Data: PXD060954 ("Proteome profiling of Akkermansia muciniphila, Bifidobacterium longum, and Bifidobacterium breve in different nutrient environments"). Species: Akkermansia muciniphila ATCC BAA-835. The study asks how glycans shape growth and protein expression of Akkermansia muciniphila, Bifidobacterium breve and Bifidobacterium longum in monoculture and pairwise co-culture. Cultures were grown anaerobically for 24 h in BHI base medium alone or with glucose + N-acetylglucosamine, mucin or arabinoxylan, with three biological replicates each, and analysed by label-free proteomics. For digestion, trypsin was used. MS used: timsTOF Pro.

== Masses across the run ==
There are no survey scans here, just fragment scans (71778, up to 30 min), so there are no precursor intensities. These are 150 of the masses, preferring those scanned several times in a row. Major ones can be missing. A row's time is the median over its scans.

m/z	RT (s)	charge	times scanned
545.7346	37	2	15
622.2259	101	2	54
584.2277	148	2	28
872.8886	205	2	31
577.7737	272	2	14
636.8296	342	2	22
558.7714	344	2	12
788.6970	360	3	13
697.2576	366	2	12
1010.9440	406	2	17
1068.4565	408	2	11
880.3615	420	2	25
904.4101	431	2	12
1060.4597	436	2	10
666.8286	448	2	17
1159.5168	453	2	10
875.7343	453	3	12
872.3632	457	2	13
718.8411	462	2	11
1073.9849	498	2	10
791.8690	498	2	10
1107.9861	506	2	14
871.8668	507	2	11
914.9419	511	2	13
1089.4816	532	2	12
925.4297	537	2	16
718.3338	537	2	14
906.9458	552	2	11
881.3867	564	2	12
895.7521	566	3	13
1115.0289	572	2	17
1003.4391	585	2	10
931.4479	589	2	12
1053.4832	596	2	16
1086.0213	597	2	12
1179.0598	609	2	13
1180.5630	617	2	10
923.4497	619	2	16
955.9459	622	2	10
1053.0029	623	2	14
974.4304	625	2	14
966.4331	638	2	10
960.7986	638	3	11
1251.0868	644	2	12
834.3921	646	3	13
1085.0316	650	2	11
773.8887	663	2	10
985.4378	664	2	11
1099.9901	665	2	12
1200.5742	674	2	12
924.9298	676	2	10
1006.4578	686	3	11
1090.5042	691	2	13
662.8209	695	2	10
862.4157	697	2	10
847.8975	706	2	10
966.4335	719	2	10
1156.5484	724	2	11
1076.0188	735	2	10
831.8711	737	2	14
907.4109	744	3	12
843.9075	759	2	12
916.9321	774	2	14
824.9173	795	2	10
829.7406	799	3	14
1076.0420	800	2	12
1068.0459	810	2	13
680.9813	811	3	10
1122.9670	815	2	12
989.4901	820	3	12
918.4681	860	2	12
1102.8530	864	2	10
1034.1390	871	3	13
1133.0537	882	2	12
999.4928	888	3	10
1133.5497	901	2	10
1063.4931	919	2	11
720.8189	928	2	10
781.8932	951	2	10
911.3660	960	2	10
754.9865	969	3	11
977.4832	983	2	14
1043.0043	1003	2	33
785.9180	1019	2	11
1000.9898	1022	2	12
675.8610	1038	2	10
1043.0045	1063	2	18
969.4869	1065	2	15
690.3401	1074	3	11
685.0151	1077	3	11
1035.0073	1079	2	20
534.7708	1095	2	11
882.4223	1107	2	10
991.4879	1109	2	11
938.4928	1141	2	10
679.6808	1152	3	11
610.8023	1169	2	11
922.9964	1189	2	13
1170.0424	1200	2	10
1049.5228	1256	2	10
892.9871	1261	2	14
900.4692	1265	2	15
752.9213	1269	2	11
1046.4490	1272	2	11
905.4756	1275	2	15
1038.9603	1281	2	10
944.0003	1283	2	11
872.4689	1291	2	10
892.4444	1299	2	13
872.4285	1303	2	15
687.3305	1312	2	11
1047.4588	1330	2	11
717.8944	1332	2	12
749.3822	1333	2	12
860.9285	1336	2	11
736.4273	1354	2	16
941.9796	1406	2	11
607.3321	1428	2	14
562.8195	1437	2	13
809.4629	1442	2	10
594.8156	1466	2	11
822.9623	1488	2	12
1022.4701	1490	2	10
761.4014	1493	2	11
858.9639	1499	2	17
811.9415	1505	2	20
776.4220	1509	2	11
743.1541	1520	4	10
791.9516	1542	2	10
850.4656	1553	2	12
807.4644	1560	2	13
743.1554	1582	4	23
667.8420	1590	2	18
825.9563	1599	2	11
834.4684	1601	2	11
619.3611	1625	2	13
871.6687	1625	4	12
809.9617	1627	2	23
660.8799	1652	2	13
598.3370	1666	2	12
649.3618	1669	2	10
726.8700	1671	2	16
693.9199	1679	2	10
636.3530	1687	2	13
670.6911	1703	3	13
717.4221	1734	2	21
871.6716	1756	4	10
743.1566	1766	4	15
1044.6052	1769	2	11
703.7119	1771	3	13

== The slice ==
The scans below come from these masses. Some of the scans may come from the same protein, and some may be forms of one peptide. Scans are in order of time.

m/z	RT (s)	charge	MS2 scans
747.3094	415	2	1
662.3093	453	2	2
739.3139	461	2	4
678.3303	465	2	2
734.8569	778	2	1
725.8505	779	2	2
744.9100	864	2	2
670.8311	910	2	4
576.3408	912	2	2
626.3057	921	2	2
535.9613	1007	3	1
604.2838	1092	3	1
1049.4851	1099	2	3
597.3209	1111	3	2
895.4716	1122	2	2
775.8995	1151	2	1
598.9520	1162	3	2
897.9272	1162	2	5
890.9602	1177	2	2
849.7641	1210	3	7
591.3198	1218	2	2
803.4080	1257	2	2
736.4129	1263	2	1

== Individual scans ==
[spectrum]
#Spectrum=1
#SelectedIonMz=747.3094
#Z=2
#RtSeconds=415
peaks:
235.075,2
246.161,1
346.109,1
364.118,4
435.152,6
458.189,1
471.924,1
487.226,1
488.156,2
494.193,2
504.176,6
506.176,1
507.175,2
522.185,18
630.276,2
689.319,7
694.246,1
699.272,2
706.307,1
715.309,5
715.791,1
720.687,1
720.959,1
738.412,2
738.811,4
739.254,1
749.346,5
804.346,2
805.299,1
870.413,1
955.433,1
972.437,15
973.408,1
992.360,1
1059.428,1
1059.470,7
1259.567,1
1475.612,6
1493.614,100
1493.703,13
Peaks accounted for:
y6	689.319
y7	804.346
y9	972.437
y10	1059.470
y12^2	630.276
b2	235.075
b3	364.118
b4	435.152
b5	522.185
b8	805.299
b3-H2O	346.109
b5-CH4SO	458.189
b5-H2O	504.176
a5	494.193
prec-CH4SO^2	715.309
prec	1493.614
Putative IDs:
1) M[Oxidation]SEASPADGEEQAR	0.90
Source protein: L-fucose transporter (Amuc_1833, B2UN40)

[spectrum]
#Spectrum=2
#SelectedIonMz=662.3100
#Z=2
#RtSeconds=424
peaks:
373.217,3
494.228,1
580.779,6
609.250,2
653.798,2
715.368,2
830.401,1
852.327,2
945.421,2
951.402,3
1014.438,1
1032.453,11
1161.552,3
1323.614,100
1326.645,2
Peaks accounted for:
y3	373.217
y6	715.368
y7	830.401
y8	945.421
y9	1032.453
y10^2	580.779
b4	494.228
b5	609.250
b7	852.327
b8	951.402
y9-H2O	1014.438
prec-NH3^2	653.798
prec	1323.614
Putative IDs:
1) YKSDDENVPTR	0.99
Source protein: L-fucose transporter (Amuc_1833, B2UN40)

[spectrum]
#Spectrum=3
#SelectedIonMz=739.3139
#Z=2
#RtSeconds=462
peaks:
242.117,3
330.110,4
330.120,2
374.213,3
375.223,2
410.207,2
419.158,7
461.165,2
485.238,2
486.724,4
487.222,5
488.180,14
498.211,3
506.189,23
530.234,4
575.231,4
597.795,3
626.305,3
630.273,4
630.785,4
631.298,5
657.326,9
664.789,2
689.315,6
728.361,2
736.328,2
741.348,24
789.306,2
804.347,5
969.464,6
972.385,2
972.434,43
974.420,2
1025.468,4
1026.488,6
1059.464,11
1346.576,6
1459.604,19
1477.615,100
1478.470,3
Compared with scan 1, the neutral mass is about 15.99 Da lighter. Shared peaks include that scan's y6, y7, y9, y10 and y12^2. Moved by the same mass: scan 1's b4 to 419.158, b5 to 506.189, b8 to 789.306.
Peaks accounted for:
y3	374.213
y6	689.315
y7	804.347
y9	972.434
y9^2	486.724
y10	1059.464
y10^2	530.234
y12^2	630.273
y13	1346.576
b4	419.158
b5	506.189
b8	789.306
y13-H2O^2	664.789
b3-H2O	330.110
b5-H2O	488.180
prec	1477.615
y9^2+i	487.222
Putative IDs:
1) MSEASPADGEEQAR	0.99
Source protein: L-fucose transporter (Amuc_1833, B2UN40)

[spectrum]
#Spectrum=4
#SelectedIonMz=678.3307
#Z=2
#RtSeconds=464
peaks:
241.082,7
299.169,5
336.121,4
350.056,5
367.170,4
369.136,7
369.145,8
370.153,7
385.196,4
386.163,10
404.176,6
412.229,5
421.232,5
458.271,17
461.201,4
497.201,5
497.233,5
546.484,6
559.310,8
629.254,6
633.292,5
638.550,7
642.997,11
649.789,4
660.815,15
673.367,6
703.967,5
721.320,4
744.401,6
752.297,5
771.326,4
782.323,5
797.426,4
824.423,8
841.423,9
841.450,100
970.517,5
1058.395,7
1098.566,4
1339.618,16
Peaks accounted for:
y4	458.271
y5	559.310
y6	673.367
y7	744.401
y8	841.450
y8^2	421.232
y10	1098.566
y8-NH3	824.423
y8-H2O^2	412.229
b2-NH3	241.082
b3-H2O	369.136
b4-H2O	497.201
Putative IDs:
1) EQEQPANTPVSR	0.99
Source protein: Uncharacterized protein (Amuc_1945, B2UNP2)

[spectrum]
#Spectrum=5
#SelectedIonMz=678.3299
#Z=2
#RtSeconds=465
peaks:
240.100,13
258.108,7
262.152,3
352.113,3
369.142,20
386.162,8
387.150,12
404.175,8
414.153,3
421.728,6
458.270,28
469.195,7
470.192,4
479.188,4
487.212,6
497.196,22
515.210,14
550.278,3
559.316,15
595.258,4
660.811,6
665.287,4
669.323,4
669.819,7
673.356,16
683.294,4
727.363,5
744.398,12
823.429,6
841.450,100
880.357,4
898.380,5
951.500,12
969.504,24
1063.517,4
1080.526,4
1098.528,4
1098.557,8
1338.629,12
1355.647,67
Same precursor as scan 4 and at about the same time. Recurring here: that scan's y4, y5, y6, y7, y8 and y10.
Peaks accounted for:
y2	262.152
y4	458.270
y5	559.316
y6	673.356
y7	744.398
y8	841.450
y9	969.504
y10	1098.557
b2	258.108
b3	387.150
b4	515.210
b6	683.294
b8	898.380
y7-NH3	727.363
y8-H2O	823.429
y9-H2O	951.500
y10-H2O	1080.526
b2-H2O	240.100
b3-H2O	369.142
b4-H2O	497.196
b6-H2O	665.287
a4	487.212
prec-H2O^2	669.323
prec-NH3^2	669.819
prec	1355.647
Putative IDs:
1) EQEQPANTPVSR	0.99
Source protein: Uncharacterized protein (Amuc_1945, B2UNP2)

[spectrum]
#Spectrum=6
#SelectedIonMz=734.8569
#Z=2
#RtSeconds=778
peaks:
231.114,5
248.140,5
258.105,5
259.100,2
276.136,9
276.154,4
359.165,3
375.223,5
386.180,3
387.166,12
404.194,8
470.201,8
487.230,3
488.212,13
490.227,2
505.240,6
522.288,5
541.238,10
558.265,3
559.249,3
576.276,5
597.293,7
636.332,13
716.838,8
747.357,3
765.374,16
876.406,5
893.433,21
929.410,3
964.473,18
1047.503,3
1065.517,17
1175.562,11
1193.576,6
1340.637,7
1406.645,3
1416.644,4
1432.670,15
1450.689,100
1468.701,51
Peaks accounted for:
y2	276.154
y3	375.223
y4	522.288
y5	636.332
y6	765.374
y7	893.433
y8	964.473
y9	1065.517
y10^2	597.293
y11	1340.637
b2	276.136
b3	404.194
b4	505.240
b5	576.276
y6-H2O	747.357
y7-NH3	876.406
y9-H2O	1047.503
b3-H2O	386.180
b3-NH3	387.166
b4-H2O	487.230
b4-NH3	488.212
b5-H2O	558.265
b5-NH3	559.249
b8-H2O	929.410
a2	248.140
prec	1468.701
internal ENFV	490.227
Putative IDs:
1) QFQTAQENFVEK	0.99
Source protein: L-fucose transporter (Amuc_1833, B2UN40)

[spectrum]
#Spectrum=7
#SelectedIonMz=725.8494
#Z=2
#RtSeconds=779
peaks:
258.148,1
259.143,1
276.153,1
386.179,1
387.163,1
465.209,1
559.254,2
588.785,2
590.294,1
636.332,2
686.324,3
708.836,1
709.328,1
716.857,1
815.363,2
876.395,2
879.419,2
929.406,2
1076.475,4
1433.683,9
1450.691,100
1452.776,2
Peaks accounted for:
y2	276.153
y5	636.332
b6	686.324
b7	815.363
b8	929.406
b9	1076.475
b3-H2O	386.179
b3-NH3	387.163
prec	1450.691
Putative IDs:
1) QFQT[Dehydrated]AQENFVEK	0.30
2) QFQTAQE[Dehydrated]NFVEK	0.10
3) another sequence or form	0.60
Source protein: L-fucose transporter (Amuc_1833, B2UN40), if the peptide is right

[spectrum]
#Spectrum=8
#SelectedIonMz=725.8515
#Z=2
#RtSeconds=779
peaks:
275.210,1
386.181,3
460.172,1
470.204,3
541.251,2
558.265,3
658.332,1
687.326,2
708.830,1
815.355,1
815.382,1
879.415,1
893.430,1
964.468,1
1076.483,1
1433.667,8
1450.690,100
Peaks accounted for:
y7	893.430
y8	964.468
b5	558.265
b7	815.355
b9	1076.483
b3-H2O	386.181
b4-NH3	470.204
prec	1450.690
Putative IDs:
1) QFQT[Dehydrated]AQENFVEK	0.35
2) another sequence or form	0.65
Source protein: L-fucose transporter (Amuc_1833, B2UN40), if the peptide is right

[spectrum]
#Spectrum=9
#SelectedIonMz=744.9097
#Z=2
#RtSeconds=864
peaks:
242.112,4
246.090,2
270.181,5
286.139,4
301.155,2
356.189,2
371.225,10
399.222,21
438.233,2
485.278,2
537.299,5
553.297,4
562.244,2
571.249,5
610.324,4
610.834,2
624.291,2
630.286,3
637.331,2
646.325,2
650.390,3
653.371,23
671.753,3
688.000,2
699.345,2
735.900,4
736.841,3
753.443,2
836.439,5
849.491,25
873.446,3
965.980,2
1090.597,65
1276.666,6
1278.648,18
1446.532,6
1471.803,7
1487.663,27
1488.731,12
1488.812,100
Peaks accounted for:
y4	485.278
y6	653.371
y8	849.491
y11	1090.597
y12^2	610.324
y13	1276.666
b3	270.181
b4	399.222
b6	553.297
a4	371.225
prec-H2O^2	735.900
prec	1488.812
internal PGS	242.112
internal VGE	286.139
internal PGSPV	438.233
Putative IDs:
1) LVGEPGSPVPANPVR	0.99
Source protein: Uncharacterized protein (Amuc_1945, B2UNP2)

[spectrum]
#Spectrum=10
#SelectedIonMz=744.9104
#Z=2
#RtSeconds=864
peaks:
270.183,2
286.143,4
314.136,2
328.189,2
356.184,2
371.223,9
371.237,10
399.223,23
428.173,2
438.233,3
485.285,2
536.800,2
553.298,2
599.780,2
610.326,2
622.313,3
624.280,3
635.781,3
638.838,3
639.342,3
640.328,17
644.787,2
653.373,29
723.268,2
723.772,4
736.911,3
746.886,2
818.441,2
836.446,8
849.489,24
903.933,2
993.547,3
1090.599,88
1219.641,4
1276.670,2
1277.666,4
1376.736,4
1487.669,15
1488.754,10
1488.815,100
The same precursor as scan 9 and at about the same time. Recurring here: that scan's b4, b6, y4, y6, y8, y11, y12^2 and y13.
Peaks accounted for:
y3	371.237
y4	485.285
y6	653.373
y8	849.489
y10	993.547
y11	1090.599
y12	1219.641
y12^2	610.326
y13	1276.670
y13^2	638.838
b3	270.183
b4	399.223
b6	553.298
b7	640.328
b9	836.446
y11-H2O^2	536.800
b7-H2O	622.313
b9-H2O	818.441
prec	1488.815
internal PGSPV	438.233
y13^2+i	639.342
Putative IDs:
1) LVGEPGSPVPANPVR	0.99
Source protein: Uncharacterized protein (Amuc_1945, B2UNP2)

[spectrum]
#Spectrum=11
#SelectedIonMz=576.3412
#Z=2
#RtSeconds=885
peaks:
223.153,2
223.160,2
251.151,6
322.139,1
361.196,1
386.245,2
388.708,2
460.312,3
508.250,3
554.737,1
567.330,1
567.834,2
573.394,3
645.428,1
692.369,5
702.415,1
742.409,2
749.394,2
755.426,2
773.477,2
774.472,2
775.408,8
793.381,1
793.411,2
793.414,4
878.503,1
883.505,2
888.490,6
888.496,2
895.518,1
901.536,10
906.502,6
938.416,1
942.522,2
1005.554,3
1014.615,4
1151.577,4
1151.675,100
Peaks accounted for:
y4	460.312
y5	573.394
y7	773.477
y8	901.536
y9	1014.615
b2	251.151
b4	508.250
b6	692.369
b7	793.414
b8	906.502
b9	1005.554
b3-H2O	361.196
b7-H2O	775.408
b8-H2O	888.496
a2	223.153
a8	878.503
prec-H2O^2	567.330
prec-NH3^2	567.834
prec	1151.675
Putative IDs:
1) HLQEALTLVK	0.99
Source protein: Uncharacterized protein (Amuc_1945, B2UNP2)

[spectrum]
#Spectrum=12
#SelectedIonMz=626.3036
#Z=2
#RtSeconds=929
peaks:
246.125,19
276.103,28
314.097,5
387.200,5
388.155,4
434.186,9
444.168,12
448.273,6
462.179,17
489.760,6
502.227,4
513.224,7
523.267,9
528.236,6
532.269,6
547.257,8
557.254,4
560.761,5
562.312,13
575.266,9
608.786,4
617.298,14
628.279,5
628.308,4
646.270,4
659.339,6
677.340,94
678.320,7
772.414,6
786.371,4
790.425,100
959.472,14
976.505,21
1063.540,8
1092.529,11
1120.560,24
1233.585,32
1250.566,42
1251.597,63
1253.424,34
Peaks accounted for:
y4	448.273
y5	562.312
y6	677.340
y7	790.425
y8	976.505
y9	1063.540
y9^2	532.269
y10	1120.560
b3	276.103
b4	462.179
b5	575.266
y6-H2O	659.339
y7-H2O	772.414
y7-NH3^2	387.200
y8-NH3	959.472
y9-H2O^2	523.267
b4-H2O	444.168
b5-H2O	557.254
a4	434.186
prec-H2O^2	617.298
prec	1251.597
internal SWID	502.227
Putative IDs:
1) MGSWIDNTTVK	0.99
Source protein: L-fucose transporter (Amuc_1833, B2UN40)

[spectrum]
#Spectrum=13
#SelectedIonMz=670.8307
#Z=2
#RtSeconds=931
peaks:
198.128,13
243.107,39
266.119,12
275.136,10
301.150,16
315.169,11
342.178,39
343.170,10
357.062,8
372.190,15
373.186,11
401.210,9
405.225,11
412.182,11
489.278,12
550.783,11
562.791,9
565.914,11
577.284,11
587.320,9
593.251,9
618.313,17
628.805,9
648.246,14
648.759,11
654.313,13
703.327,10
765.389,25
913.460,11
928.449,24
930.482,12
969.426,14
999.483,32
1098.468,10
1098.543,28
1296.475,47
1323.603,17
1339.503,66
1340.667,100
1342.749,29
Peaks accounted for:
y4	489.278
y5	618.313
y6	765.389
y7	928.449
y8	999.483
y9	1098.543
b2	243.107
b3	342.178
y5-NH3^2	301.150
Putative IDs:
1) NQVAYFESINR	0.99
Source protein: L-fucose transporter (Amuc_1833, B2UN40)

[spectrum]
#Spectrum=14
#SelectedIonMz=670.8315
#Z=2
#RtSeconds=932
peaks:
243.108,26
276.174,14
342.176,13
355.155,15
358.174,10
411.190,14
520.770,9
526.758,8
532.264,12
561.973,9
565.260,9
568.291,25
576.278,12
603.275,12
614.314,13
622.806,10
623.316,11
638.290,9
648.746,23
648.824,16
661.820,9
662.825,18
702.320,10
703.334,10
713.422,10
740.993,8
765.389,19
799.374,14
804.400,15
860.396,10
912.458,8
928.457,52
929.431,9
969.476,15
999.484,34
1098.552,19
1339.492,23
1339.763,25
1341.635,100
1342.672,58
Same precursor as scan 13 and at about the same time. Recurring here: scan 13's b2, b3, y6, y7, y8 and y9.
Peaks accounted for:
y6	765.389
y7	928.457
y8	999.484
y9	1098.552
b2	243.108
b3	342.176
b5	576.278
prec-H2O^2	661.820
Putative IDs:
1) NQVAYFESINR	0.80
2) another sequence or form	0.20
Source protein: L-fucose transporter (Amuc_1833, B2UN40), if the peptide is right

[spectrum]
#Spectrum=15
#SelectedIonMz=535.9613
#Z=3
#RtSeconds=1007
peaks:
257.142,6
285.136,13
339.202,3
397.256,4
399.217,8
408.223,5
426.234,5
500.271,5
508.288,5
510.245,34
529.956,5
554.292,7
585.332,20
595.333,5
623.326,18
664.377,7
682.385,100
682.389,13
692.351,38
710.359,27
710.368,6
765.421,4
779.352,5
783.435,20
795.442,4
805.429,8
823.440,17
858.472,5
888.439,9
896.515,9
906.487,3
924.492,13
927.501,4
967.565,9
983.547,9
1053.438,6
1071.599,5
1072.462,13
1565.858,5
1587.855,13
Peaks accounted for:
y3	397.256
y5	585.332
y6	682.389
y7	783.435
y8	896.515
y9	983.547
b2	285.136
b4	510.245
b5	623.326
b6	710.359
b7	823.440
b8	924.492
y6-H2O	664.377
y7-H2O	765.421
b6-H2O	692.351
b7-H2O	805.429
b8-H2O	906.487
a2	257.142
a5	595.333
prec-H2O^3	529.956
internal PQL	339.202
internal PQLS	426.234
Putative IDs:
1) HFPQLSLTPTSLHK	0.99
Source protein: Uncharacterized protein (Amuc_1945, B2UNP2)

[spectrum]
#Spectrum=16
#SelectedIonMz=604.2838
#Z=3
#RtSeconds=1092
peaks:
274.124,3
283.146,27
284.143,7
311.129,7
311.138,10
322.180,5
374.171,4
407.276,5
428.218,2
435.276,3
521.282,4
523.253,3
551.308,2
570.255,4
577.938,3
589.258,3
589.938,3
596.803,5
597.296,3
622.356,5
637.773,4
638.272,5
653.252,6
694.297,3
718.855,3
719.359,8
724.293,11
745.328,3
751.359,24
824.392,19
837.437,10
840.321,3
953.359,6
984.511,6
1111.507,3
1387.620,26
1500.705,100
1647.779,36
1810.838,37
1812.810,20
Peaks accounted for:
y5	653.252
y6	724.293
y8	953.359
y11^2	637.773
y12	1387.620
y13	1500.705
y14	1647.779
y14^2	824.392
b2	311.138
y3-NH3	374.171
y5-CH4SO	589.258
a2	283.146
prec	1810.838
y11^2+i	638.272
Putative IDs:
1) YFILAHLNDADM[Oxidation]DTR	0.99
Source protein: L-fucose transporter (Amuc_1833, B2UN40)

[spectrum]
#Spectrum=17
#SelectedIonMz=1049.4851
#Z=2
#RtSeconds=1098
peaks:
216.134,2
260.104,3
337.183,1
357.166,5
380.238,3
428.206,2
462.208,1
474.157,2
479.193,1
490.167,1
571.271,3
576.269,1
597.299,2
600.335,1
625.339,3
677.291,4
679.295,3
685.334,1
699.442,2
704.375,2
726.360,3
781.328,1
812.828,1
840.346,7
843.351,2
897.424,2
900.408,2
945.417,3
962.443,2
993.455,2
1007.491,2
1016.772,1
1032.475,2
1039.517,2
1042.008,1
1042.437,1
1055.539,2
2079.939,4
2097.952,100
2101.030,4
Peaks accounted for:
y4	479.193
y6	677.291
y7	840.346
prec	2097.952
Putative IDs:
1) IPC[Carbamidomethyl]VFSQETPVYPTC[Carbamidomethyl]DGK	0.60
2) another sequence or form	0.40
Source protein: UBA/THIF-type NAD/FAD binding protein (Amuc_0073, B2ULC9), if the peptide is right

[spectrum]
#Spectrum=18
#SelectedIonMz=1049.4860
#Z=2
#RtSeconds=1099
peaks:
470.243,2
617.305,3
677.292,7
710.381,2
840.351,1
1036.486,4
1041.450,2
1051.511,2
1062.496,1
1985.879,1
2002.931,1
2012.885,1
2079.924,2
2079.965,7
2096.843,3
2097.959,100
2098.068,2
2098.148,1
Peaks accounted for:
y6	677.292
y7	840.351
y9	1036.486
b4	470.243
b5	617.305
b9	1062.496
prec	2097.959
Putative IDs:
1) IPC[Carbamidomethyl]VFSQETPVYPTC[Carbamidomethyl]DGK	0.90
Source protein: UBA/THIF-type NAD/FAD binding protein (Amuc_0073, B2ULC9)

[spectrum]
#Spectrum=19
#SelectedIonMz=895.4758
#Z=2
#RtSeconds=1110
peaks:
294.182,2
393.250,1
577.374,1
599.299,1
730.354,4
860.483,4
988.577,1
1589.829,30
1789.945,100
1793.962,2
Peaks accounted for:
y2	294.182
y3	393.250
y5	577.374
y8	860.483
y9	988.577
y15	1589.829
prec	1789.945
Putative IDs:
1) SLPGC[Carbamidomethyl]SSLKPGELAVFK	0.90
Source protein: L-fucose transporter (Amuc_1833, B2UN40)

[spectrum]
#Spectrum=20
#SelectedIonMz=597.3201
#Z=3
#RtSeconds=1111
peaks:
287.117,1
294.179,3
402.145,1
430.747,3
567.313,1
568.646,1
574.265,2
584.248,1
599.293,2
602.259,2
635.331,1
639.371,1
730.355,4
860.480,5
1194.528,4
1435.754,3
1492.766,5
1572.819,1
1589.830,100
Same neutral mass as scan 19, in a different charge state and at about the same time. The peaks in common include that scan's y2, y8 and y15.
Peaks accounted for:
y2	294.179
y8	860.480
y8^2	430.747
y13	1435.754
y14	1492.766
y15	1589.830
b6	602.259
y15-NH3	1572.819
b6-H2O	584.248
a6	574.265
internal PGC[Carbamidomethyl]S	402.145
internal PGELAV	567.313
Putative IDs:
1) SLPGC[Carbamidomethyl]SSLKPGELAVFK	0.90
Source protein: L-fucose transporter (Amuc_1833, B2UN40)

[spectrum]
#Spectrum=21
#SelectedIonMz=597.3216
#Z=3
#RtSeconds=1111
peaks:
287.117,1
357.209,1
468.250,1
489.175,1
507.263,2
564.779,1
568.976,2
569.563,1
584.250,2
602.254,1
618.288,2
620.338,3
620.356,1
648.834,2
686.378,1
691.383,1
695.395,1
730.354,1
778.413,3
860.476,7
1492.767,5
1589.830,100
The same precursor as scan 20 and at about the same time. Shared peaks include scan 20's b6, y8, y14 and y15.
Peaks accounted for:
y8	860.476
y14	1492.767
y15	1589.830
b6	602.254
b6-H2O	584.250
internal PGC[Carbamidomethyl]SS	489.175
Putative IDs:
1) SLPGC[Carbamidomethyl]SSLKPGELAVFK	0.90
Source protein: L-fucose transporter (Amuc_1833, B2UN40)

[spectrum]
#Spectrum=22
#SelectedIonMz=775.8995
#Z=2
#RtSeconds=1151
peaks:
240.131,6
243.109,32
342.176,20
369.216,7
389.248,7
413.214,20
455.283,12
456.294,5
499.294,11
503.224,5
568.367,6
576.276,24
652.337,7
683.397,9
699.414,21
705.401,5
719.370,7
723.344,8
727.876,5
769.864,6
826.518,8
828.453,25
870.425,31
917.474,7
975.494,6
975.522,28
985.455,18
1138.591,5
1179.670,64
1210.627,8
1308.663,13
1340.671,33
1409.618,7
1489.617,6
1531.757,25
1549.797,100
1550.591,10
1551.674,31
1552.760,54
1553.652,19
Relative to scan 13, the neutral mass is about 210.14 Da heavier. The peaks in common include scan 13's b2 and b3. Moved by the same mass: scan 13's y4 to 699.414 (y6 here), y5 to 828.453 (y7 here), y6 to 975.522 (y8 here), y7 to 1138.591 (y9 here).
Peaks accounted for:
y4	499.294
y6	699.414
y7	828.453
y8	975.522
y9	1138.591
b2	243.109
b3	342.176
b4	413.214
b5	576.276
b6	723.344
Putative IDs:
1) NQVAYFESINRPL	0.99
Source protein: L-fucose transporter (Amuc_1833, B2UN40)

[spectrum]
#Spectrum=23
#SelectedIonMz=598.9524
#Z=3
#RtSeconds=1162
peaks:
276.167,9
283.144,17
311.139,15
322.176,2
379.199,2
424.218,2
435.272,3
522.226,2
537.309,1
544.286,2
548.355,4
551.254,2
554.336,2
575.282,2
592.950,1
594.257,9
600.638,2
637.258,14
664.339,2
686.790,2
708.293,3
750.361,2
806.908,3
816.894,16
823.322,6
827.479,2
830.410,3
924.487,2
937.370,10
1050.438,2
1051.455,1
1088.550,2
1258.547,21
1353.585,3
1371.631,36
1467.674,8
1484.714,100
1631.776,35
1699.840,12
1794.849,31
Compared with scan 16, the neutral mass is about 15.99 Da lighter. Shared peaks include scan 16's b2. Moved by the same mass: that scan's y5 to 637.258, y6 to 708.293, y8 to 937.370, y12 to 1371.631, y13 to 1484.714.
Peaks accounted for:
y2	276.167
y4	522.226
y5	637.258
y6	708.293
y7	823.322
y8	937.370
y9	1050.438
y10^2	594.257
y11	1258.547
y12	1371.631
y13	1484.714
y14	1631.776
b2	311.139
b3	424.218
b4	537.309
b9^2	544.286
y13-NH3	1467.674
a2	283.144
prec-H2O^3	592.950
prec	1794.849
internal ILAH	435.272
Putative IDs:
1) YFILAHLNDADMDTR	0.99
Source protein: L-fucose transporter (Amuc_1833, B2UN40)

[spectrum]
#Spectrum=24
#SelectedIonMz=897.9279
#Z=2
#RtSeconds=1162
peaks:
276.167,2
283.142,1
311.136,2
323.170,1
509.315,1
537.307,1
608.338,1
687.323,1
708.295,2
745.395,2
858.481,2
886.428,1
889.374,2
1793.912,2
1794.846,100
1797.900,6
Same neutral mass as scan 23, at another charge and at about the same time. The peaks in common include scan 23's b2, b4, y2 and y6.
Peaks accounted for:
y2	276.167
y6	708.295
b2	311.136
b4	537.307
b5	608.338
b6	745.395
b7	858.481
a2	283.142
prec	1794.846
Putative IDs:
1) YFILAHLNDADMDTR	0.90
Source protein: L-fucose transporter (Amuc_1833, B2UN40)

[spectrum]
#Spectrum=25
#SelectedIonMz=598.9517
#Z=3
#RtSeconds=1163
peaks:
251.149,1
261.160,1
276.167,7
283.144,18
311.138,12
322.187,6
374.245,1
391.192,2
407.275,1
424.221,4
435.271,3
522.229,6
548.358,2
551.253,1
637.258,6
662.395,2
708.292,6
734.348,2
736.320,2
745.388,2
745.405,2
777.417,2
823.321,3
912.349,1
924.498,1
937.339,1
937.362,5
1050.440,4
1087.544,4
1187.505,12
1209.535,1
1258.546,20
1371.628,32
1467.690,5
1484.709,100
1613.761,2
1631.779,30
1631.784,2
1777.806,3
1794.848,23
Same precursor as scan 23 and at about the same time. Shared peaks include scan 23's y6, y7, y8, y9, y11, y12, y13 and y14.
Peaks accounted for:
y2	276.167
y3	391.192
y4	522.229
y5	637.258
y6	708.292
y7	823.321
y8	937.362
y9	1050.440
y10	1187.505
y11	1258.546
y12	1371.628
y13	1484.709
y14	1631.784
b2	311.138
b3	424.221
b6	745.405
b9	1087.544
y13-NH3	1467.690
y13-NH3^2	734.348
y14-H2O	1613.761
a2	283.144
prec	1794.848
internal HL	251.149
internal FI	261.160
internal LAH	322.187
internal ILAH	435.271
Putative IDs:
1) YFILAHLNDADMDTR	0.99
Source protein: L-fucose transporter (Amuc_1833, B2UN40)

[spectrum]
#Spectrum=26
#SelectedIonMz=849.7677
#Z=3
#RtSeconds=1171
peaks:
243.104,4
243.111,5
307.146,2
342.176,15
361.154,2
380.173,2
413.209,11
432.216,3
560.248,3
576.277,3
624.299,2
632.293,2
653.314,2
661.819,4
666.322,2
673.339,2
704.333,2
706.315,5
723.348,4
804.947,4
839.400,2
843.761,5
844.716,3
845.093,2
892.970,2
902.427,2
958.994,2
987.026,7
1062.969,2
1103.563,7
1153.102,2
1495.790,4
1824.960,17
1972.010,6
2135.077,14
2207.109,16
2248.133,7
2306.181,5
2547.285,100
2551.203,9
Against scan 22, the neutral mass is about 996.50 Da heavier. The peaks in common include scan 22's b2, b3, b4, b5 and b6. Shifted by that mass: scan 22's y4 to 1495.790 (y14 here), y7 to 1824.960 (y17 here), y8 to 1972.010 (y18 here), y9 to 2135.077 (y19 here).
Peaks accounted for:
y4	432.216
y6	632.293
y9	902.427
y14	1495.790
y15^2	804.947
y17	1824.960
y18	1972.010
y19	2135.077
y20^2	1103.563
y21^2	1153.102
b2	243.111
b3	342.176
b4	413.209
b5	576.277
b6	723.348
b11^2	661.819
b6-NH3	706.315
b11-NH3^2	653.314
prec-H2O^3	843.761
prec	2547.285
Putative IDs:
1) NQVAYFESINRPLIAQAEAADAR	0.99
Source protein: L-fucose transporter (Amuc_1833, B2UN40)

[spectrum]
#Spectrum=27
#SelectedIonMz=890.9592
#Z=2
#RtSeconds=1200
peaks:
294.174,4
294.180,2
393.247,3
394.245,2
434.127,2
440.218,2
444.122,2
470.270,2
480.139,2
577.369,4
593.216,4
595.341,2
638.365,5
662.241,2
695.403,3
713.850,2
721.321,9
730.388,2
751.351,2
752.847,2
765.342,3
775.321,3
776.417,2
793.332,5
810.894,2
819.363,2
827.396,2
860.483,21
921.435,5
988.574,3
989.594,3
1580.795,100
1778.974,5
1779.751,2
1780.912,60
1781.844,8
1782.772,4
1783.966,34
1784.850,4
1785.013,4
Against scan 19, the neutral mass is about 9.03 Da lighter. Recurring here: scan 19's y2, y3, y5, y8 and y9. Shifted by that mass: that scan's y15 to 1580.795.
Peaks accounted for:
y2	294.180
y3	393.247
y5	577.369
y8	860.483
y9	988.574
y12^2	638.365
y13^2	713.850
y15	1580.795
b6	593.216
b8	793.332
b9	921.435
b7-H2O	662.241
b8-H2O	775.321
a8	765.342
prec	1780.912
internal PGC[Trioxidation]SS	480.139
Putative IDs:
1) SLPGC[Trioxidation]SSLKPGELAVFK	0.90
Source protein: L-fucose transporter (Amuc_1833, B2UN40)

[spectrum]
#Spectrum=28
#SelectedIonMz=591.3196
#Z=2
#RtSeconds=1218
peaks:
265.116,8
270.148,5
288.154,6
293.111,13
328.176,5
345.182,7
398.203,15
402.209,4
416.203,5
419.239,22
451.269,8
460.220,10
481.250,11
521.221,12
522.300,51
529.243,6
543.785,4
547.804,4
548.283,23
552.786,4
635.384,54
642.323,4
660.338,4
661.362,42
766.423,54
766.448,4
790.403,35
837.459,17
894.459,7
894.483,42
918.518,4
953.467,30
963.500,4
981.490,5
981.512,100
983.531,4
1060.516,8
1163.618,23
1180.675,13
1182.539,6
Peaks accounted for:
y3	451.269
y4	522.300
y5	635.384
y6	766.423
y7	837.459
y7^2	419.239
y8	894.483
y9	981.512
y10^2	547.804
b3	288.154
b4	345.182
b7	660.338
y9-H2O	963.500
b3-H2O	270.148
b5-H2O	398.203
b6-H2O	529.243
b7-H2O	642.323
Putative IDs:
1) SLSGAMLALYR	0.99
Source protein: L-fucose transporter (Amuc_1833, B2UN40)
Likely co-fragmented peptide: DIYELEPFR [z=2] - b4 521.221, y4 548.283, y5 661.362, y6 790.403, y7 953.467

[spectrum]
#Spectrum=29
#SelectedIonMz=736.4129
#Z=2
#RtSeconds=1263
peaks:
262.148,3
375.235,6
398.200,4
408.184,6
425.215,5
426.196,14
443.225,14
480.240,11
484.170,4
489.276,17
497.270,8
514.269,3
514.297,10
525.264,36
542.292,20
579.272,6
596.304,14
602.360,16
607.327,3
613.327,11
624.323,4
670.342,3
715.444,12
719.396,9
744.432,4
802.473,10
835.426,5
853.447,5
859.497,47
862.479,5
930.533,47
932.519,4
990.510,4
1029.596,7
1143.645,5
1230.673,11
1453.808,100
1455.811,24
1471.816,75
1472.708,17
Peaks accounted for:
y2	262.148
y3	375.235
y4	489.276
y5	602.360
y6	715.444
y7	802.473
y8	859.497
y9	930.533
y10	1029.596
y11	1143.645
y12	1230.673
b4	443.225
b5	542.292
b6	613.327
b7	670.342
y12-NH3^2	607.327
b4-H2O	425.215
b4-NH3	426.196
b5-NH3	525.264
b6-NH3	596.304
b9-NH3	853.447
a5	514.297
prec	1471.816
Putative IDs:
1) QLSNVAGSLLNLSR	0.99
Source protein: Uncharacterized protein (Amuc_1945, B2UNP2)

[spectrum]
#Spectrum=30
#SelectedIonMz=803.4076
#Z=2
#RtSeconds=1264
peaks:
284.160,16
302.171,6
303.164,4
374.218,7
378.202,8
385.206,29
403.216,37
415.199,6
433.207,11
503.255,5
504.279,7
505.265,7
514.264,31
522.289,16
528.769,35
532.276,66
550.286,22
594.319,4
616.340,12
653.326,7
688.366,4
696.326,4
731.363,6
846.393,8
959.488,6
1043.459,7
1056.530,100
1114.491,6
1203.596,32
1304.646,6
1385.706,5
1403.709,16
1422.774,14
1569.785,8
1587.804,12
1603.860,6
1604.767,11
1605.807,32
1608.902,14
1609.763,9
Peaks accounted for:
y3	374.218
y4	503.255
y5	616.340
y6	731.363
y7	846.393
y9	1056.530
y9^2	528.769
y10	1203.596
y11	1304.646
y12	1403.709
b3	302.171
b4	403.216
b5	550.286
y12-H2O	1385.706
b3-H2O	284.160
b4-H2O	385.206
b5-H2O	532.276
a5	522.289
prec	1605.807
Putative IDs:
1) TTVTFPLDDLEQAR	0.99
Source protein: Uncharacterized protein (Amuc_1945, B2UNP2)

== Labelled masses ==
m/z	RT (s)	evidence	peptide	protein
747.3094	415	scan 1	M[Oxidation]SEASPADGEEQAR	L-fucose transporter (B2UN40)
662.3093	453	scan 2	YKSDDENVPTR	L-fucose transporter (B2UN40)
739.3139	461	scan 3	MSEASPADGEEQAR	L-fucose transporter (B2UN40)
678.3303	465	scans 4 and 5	EQEQPANTPVSR	Uncharacterized protein (B2UNP2)
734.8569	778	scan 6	QFQTAQENFVEK	L-fucose transporter (B2UN40)
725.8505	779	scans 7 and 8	QFQT[Dehydrated]AQENFVEK (only a guess)	L-fucose transporter (B2UN40), if the peptide is right
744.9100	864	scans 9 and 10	LVGEPGSPVPANPVR	Uncharacterized protein (B2UNP2)
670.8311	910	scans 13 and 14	NQVAYFESINR	L-fucose transporter (B2UN40)
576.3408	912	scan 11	HLQEALTLVK	Uncharacterized protein (B2UNP2)
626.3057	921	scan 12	MGSWIDNTTVK	L-fucose transporter (B2UN40)
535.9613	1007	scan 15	HFPQLSLTPTSLHK	Uncharacterized protein (B2UNP2)
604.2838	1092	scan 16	YFILAHLNDADM[Oxidation]DTR	L-fucose transporter (B2UN40)
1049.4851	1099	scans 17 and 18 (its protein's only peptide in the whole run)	IPC[Carbamidomethyl]VFSQETPVYPTC[Carbamidomethyl]DGK	UBA/THIF-type NAD/FAD binding protein (B2ULC9) (rests on one peptide)
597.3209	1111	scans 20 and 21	SLPGC[Carbamidomethyl]SSLKPGELAVFK	L-fucose transporter (B2UN40)
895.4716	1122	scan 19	SLPGC[Carbamidomethyl]SSLKPGELAVFK	L-fucose transporter (B2UN40)
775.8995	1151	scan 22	NQVAYFESINRPL	L-fucose transporter (B2UN40)
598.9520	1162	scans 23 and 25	YFILAHLNDADMDTR	L-fucose transporter (B2UN40)
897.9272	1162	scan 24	YFILAHLNDADMDTR	L-fucose transporter (B2UN40)
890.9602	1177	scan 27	SLPGC[Trioxidation]SSLKPGELAVFK	L-fucose transporter (B2UN40)
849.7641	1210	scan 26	NQVAYFESINRPLIAQAEAADAR	L-fucose transporter (B2UN40)
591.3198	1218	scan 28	SLSGAMLALYR	L-fucose transporter (B2UN40)
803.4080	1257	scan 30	TTVTFPLDDLEQAR	Uncharacterized protein (B2UNP2)
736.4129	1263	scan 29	QLSNVAGSLLNLSR	Uncharacterized protein (B2UNP2)

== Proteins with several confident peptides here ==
- Scans 1, 2, 3, 6, 12, 13, 16, 19, 20, 21, 22, 23, 24, 25, 26, 27 and 28: 10 peptides of L-fucose transporter (Amuc_1833, B2UN40). These scans cover residues 167-181, 221-231, 442-475, 477-501, 530-546 and 594-605 of its 644 residues. Scans 7, 8 and 14 may belong here too.
- Scans 4, 5, 9, 10, 11, 15, 29 and 30: 6 peptides of Uncharacterized protein (Amuc_1945, B2UNP2). These scans cover residues 144-158, 312-325, 351-360, 367-380, 388-401 and 483-494 of its 518 residues.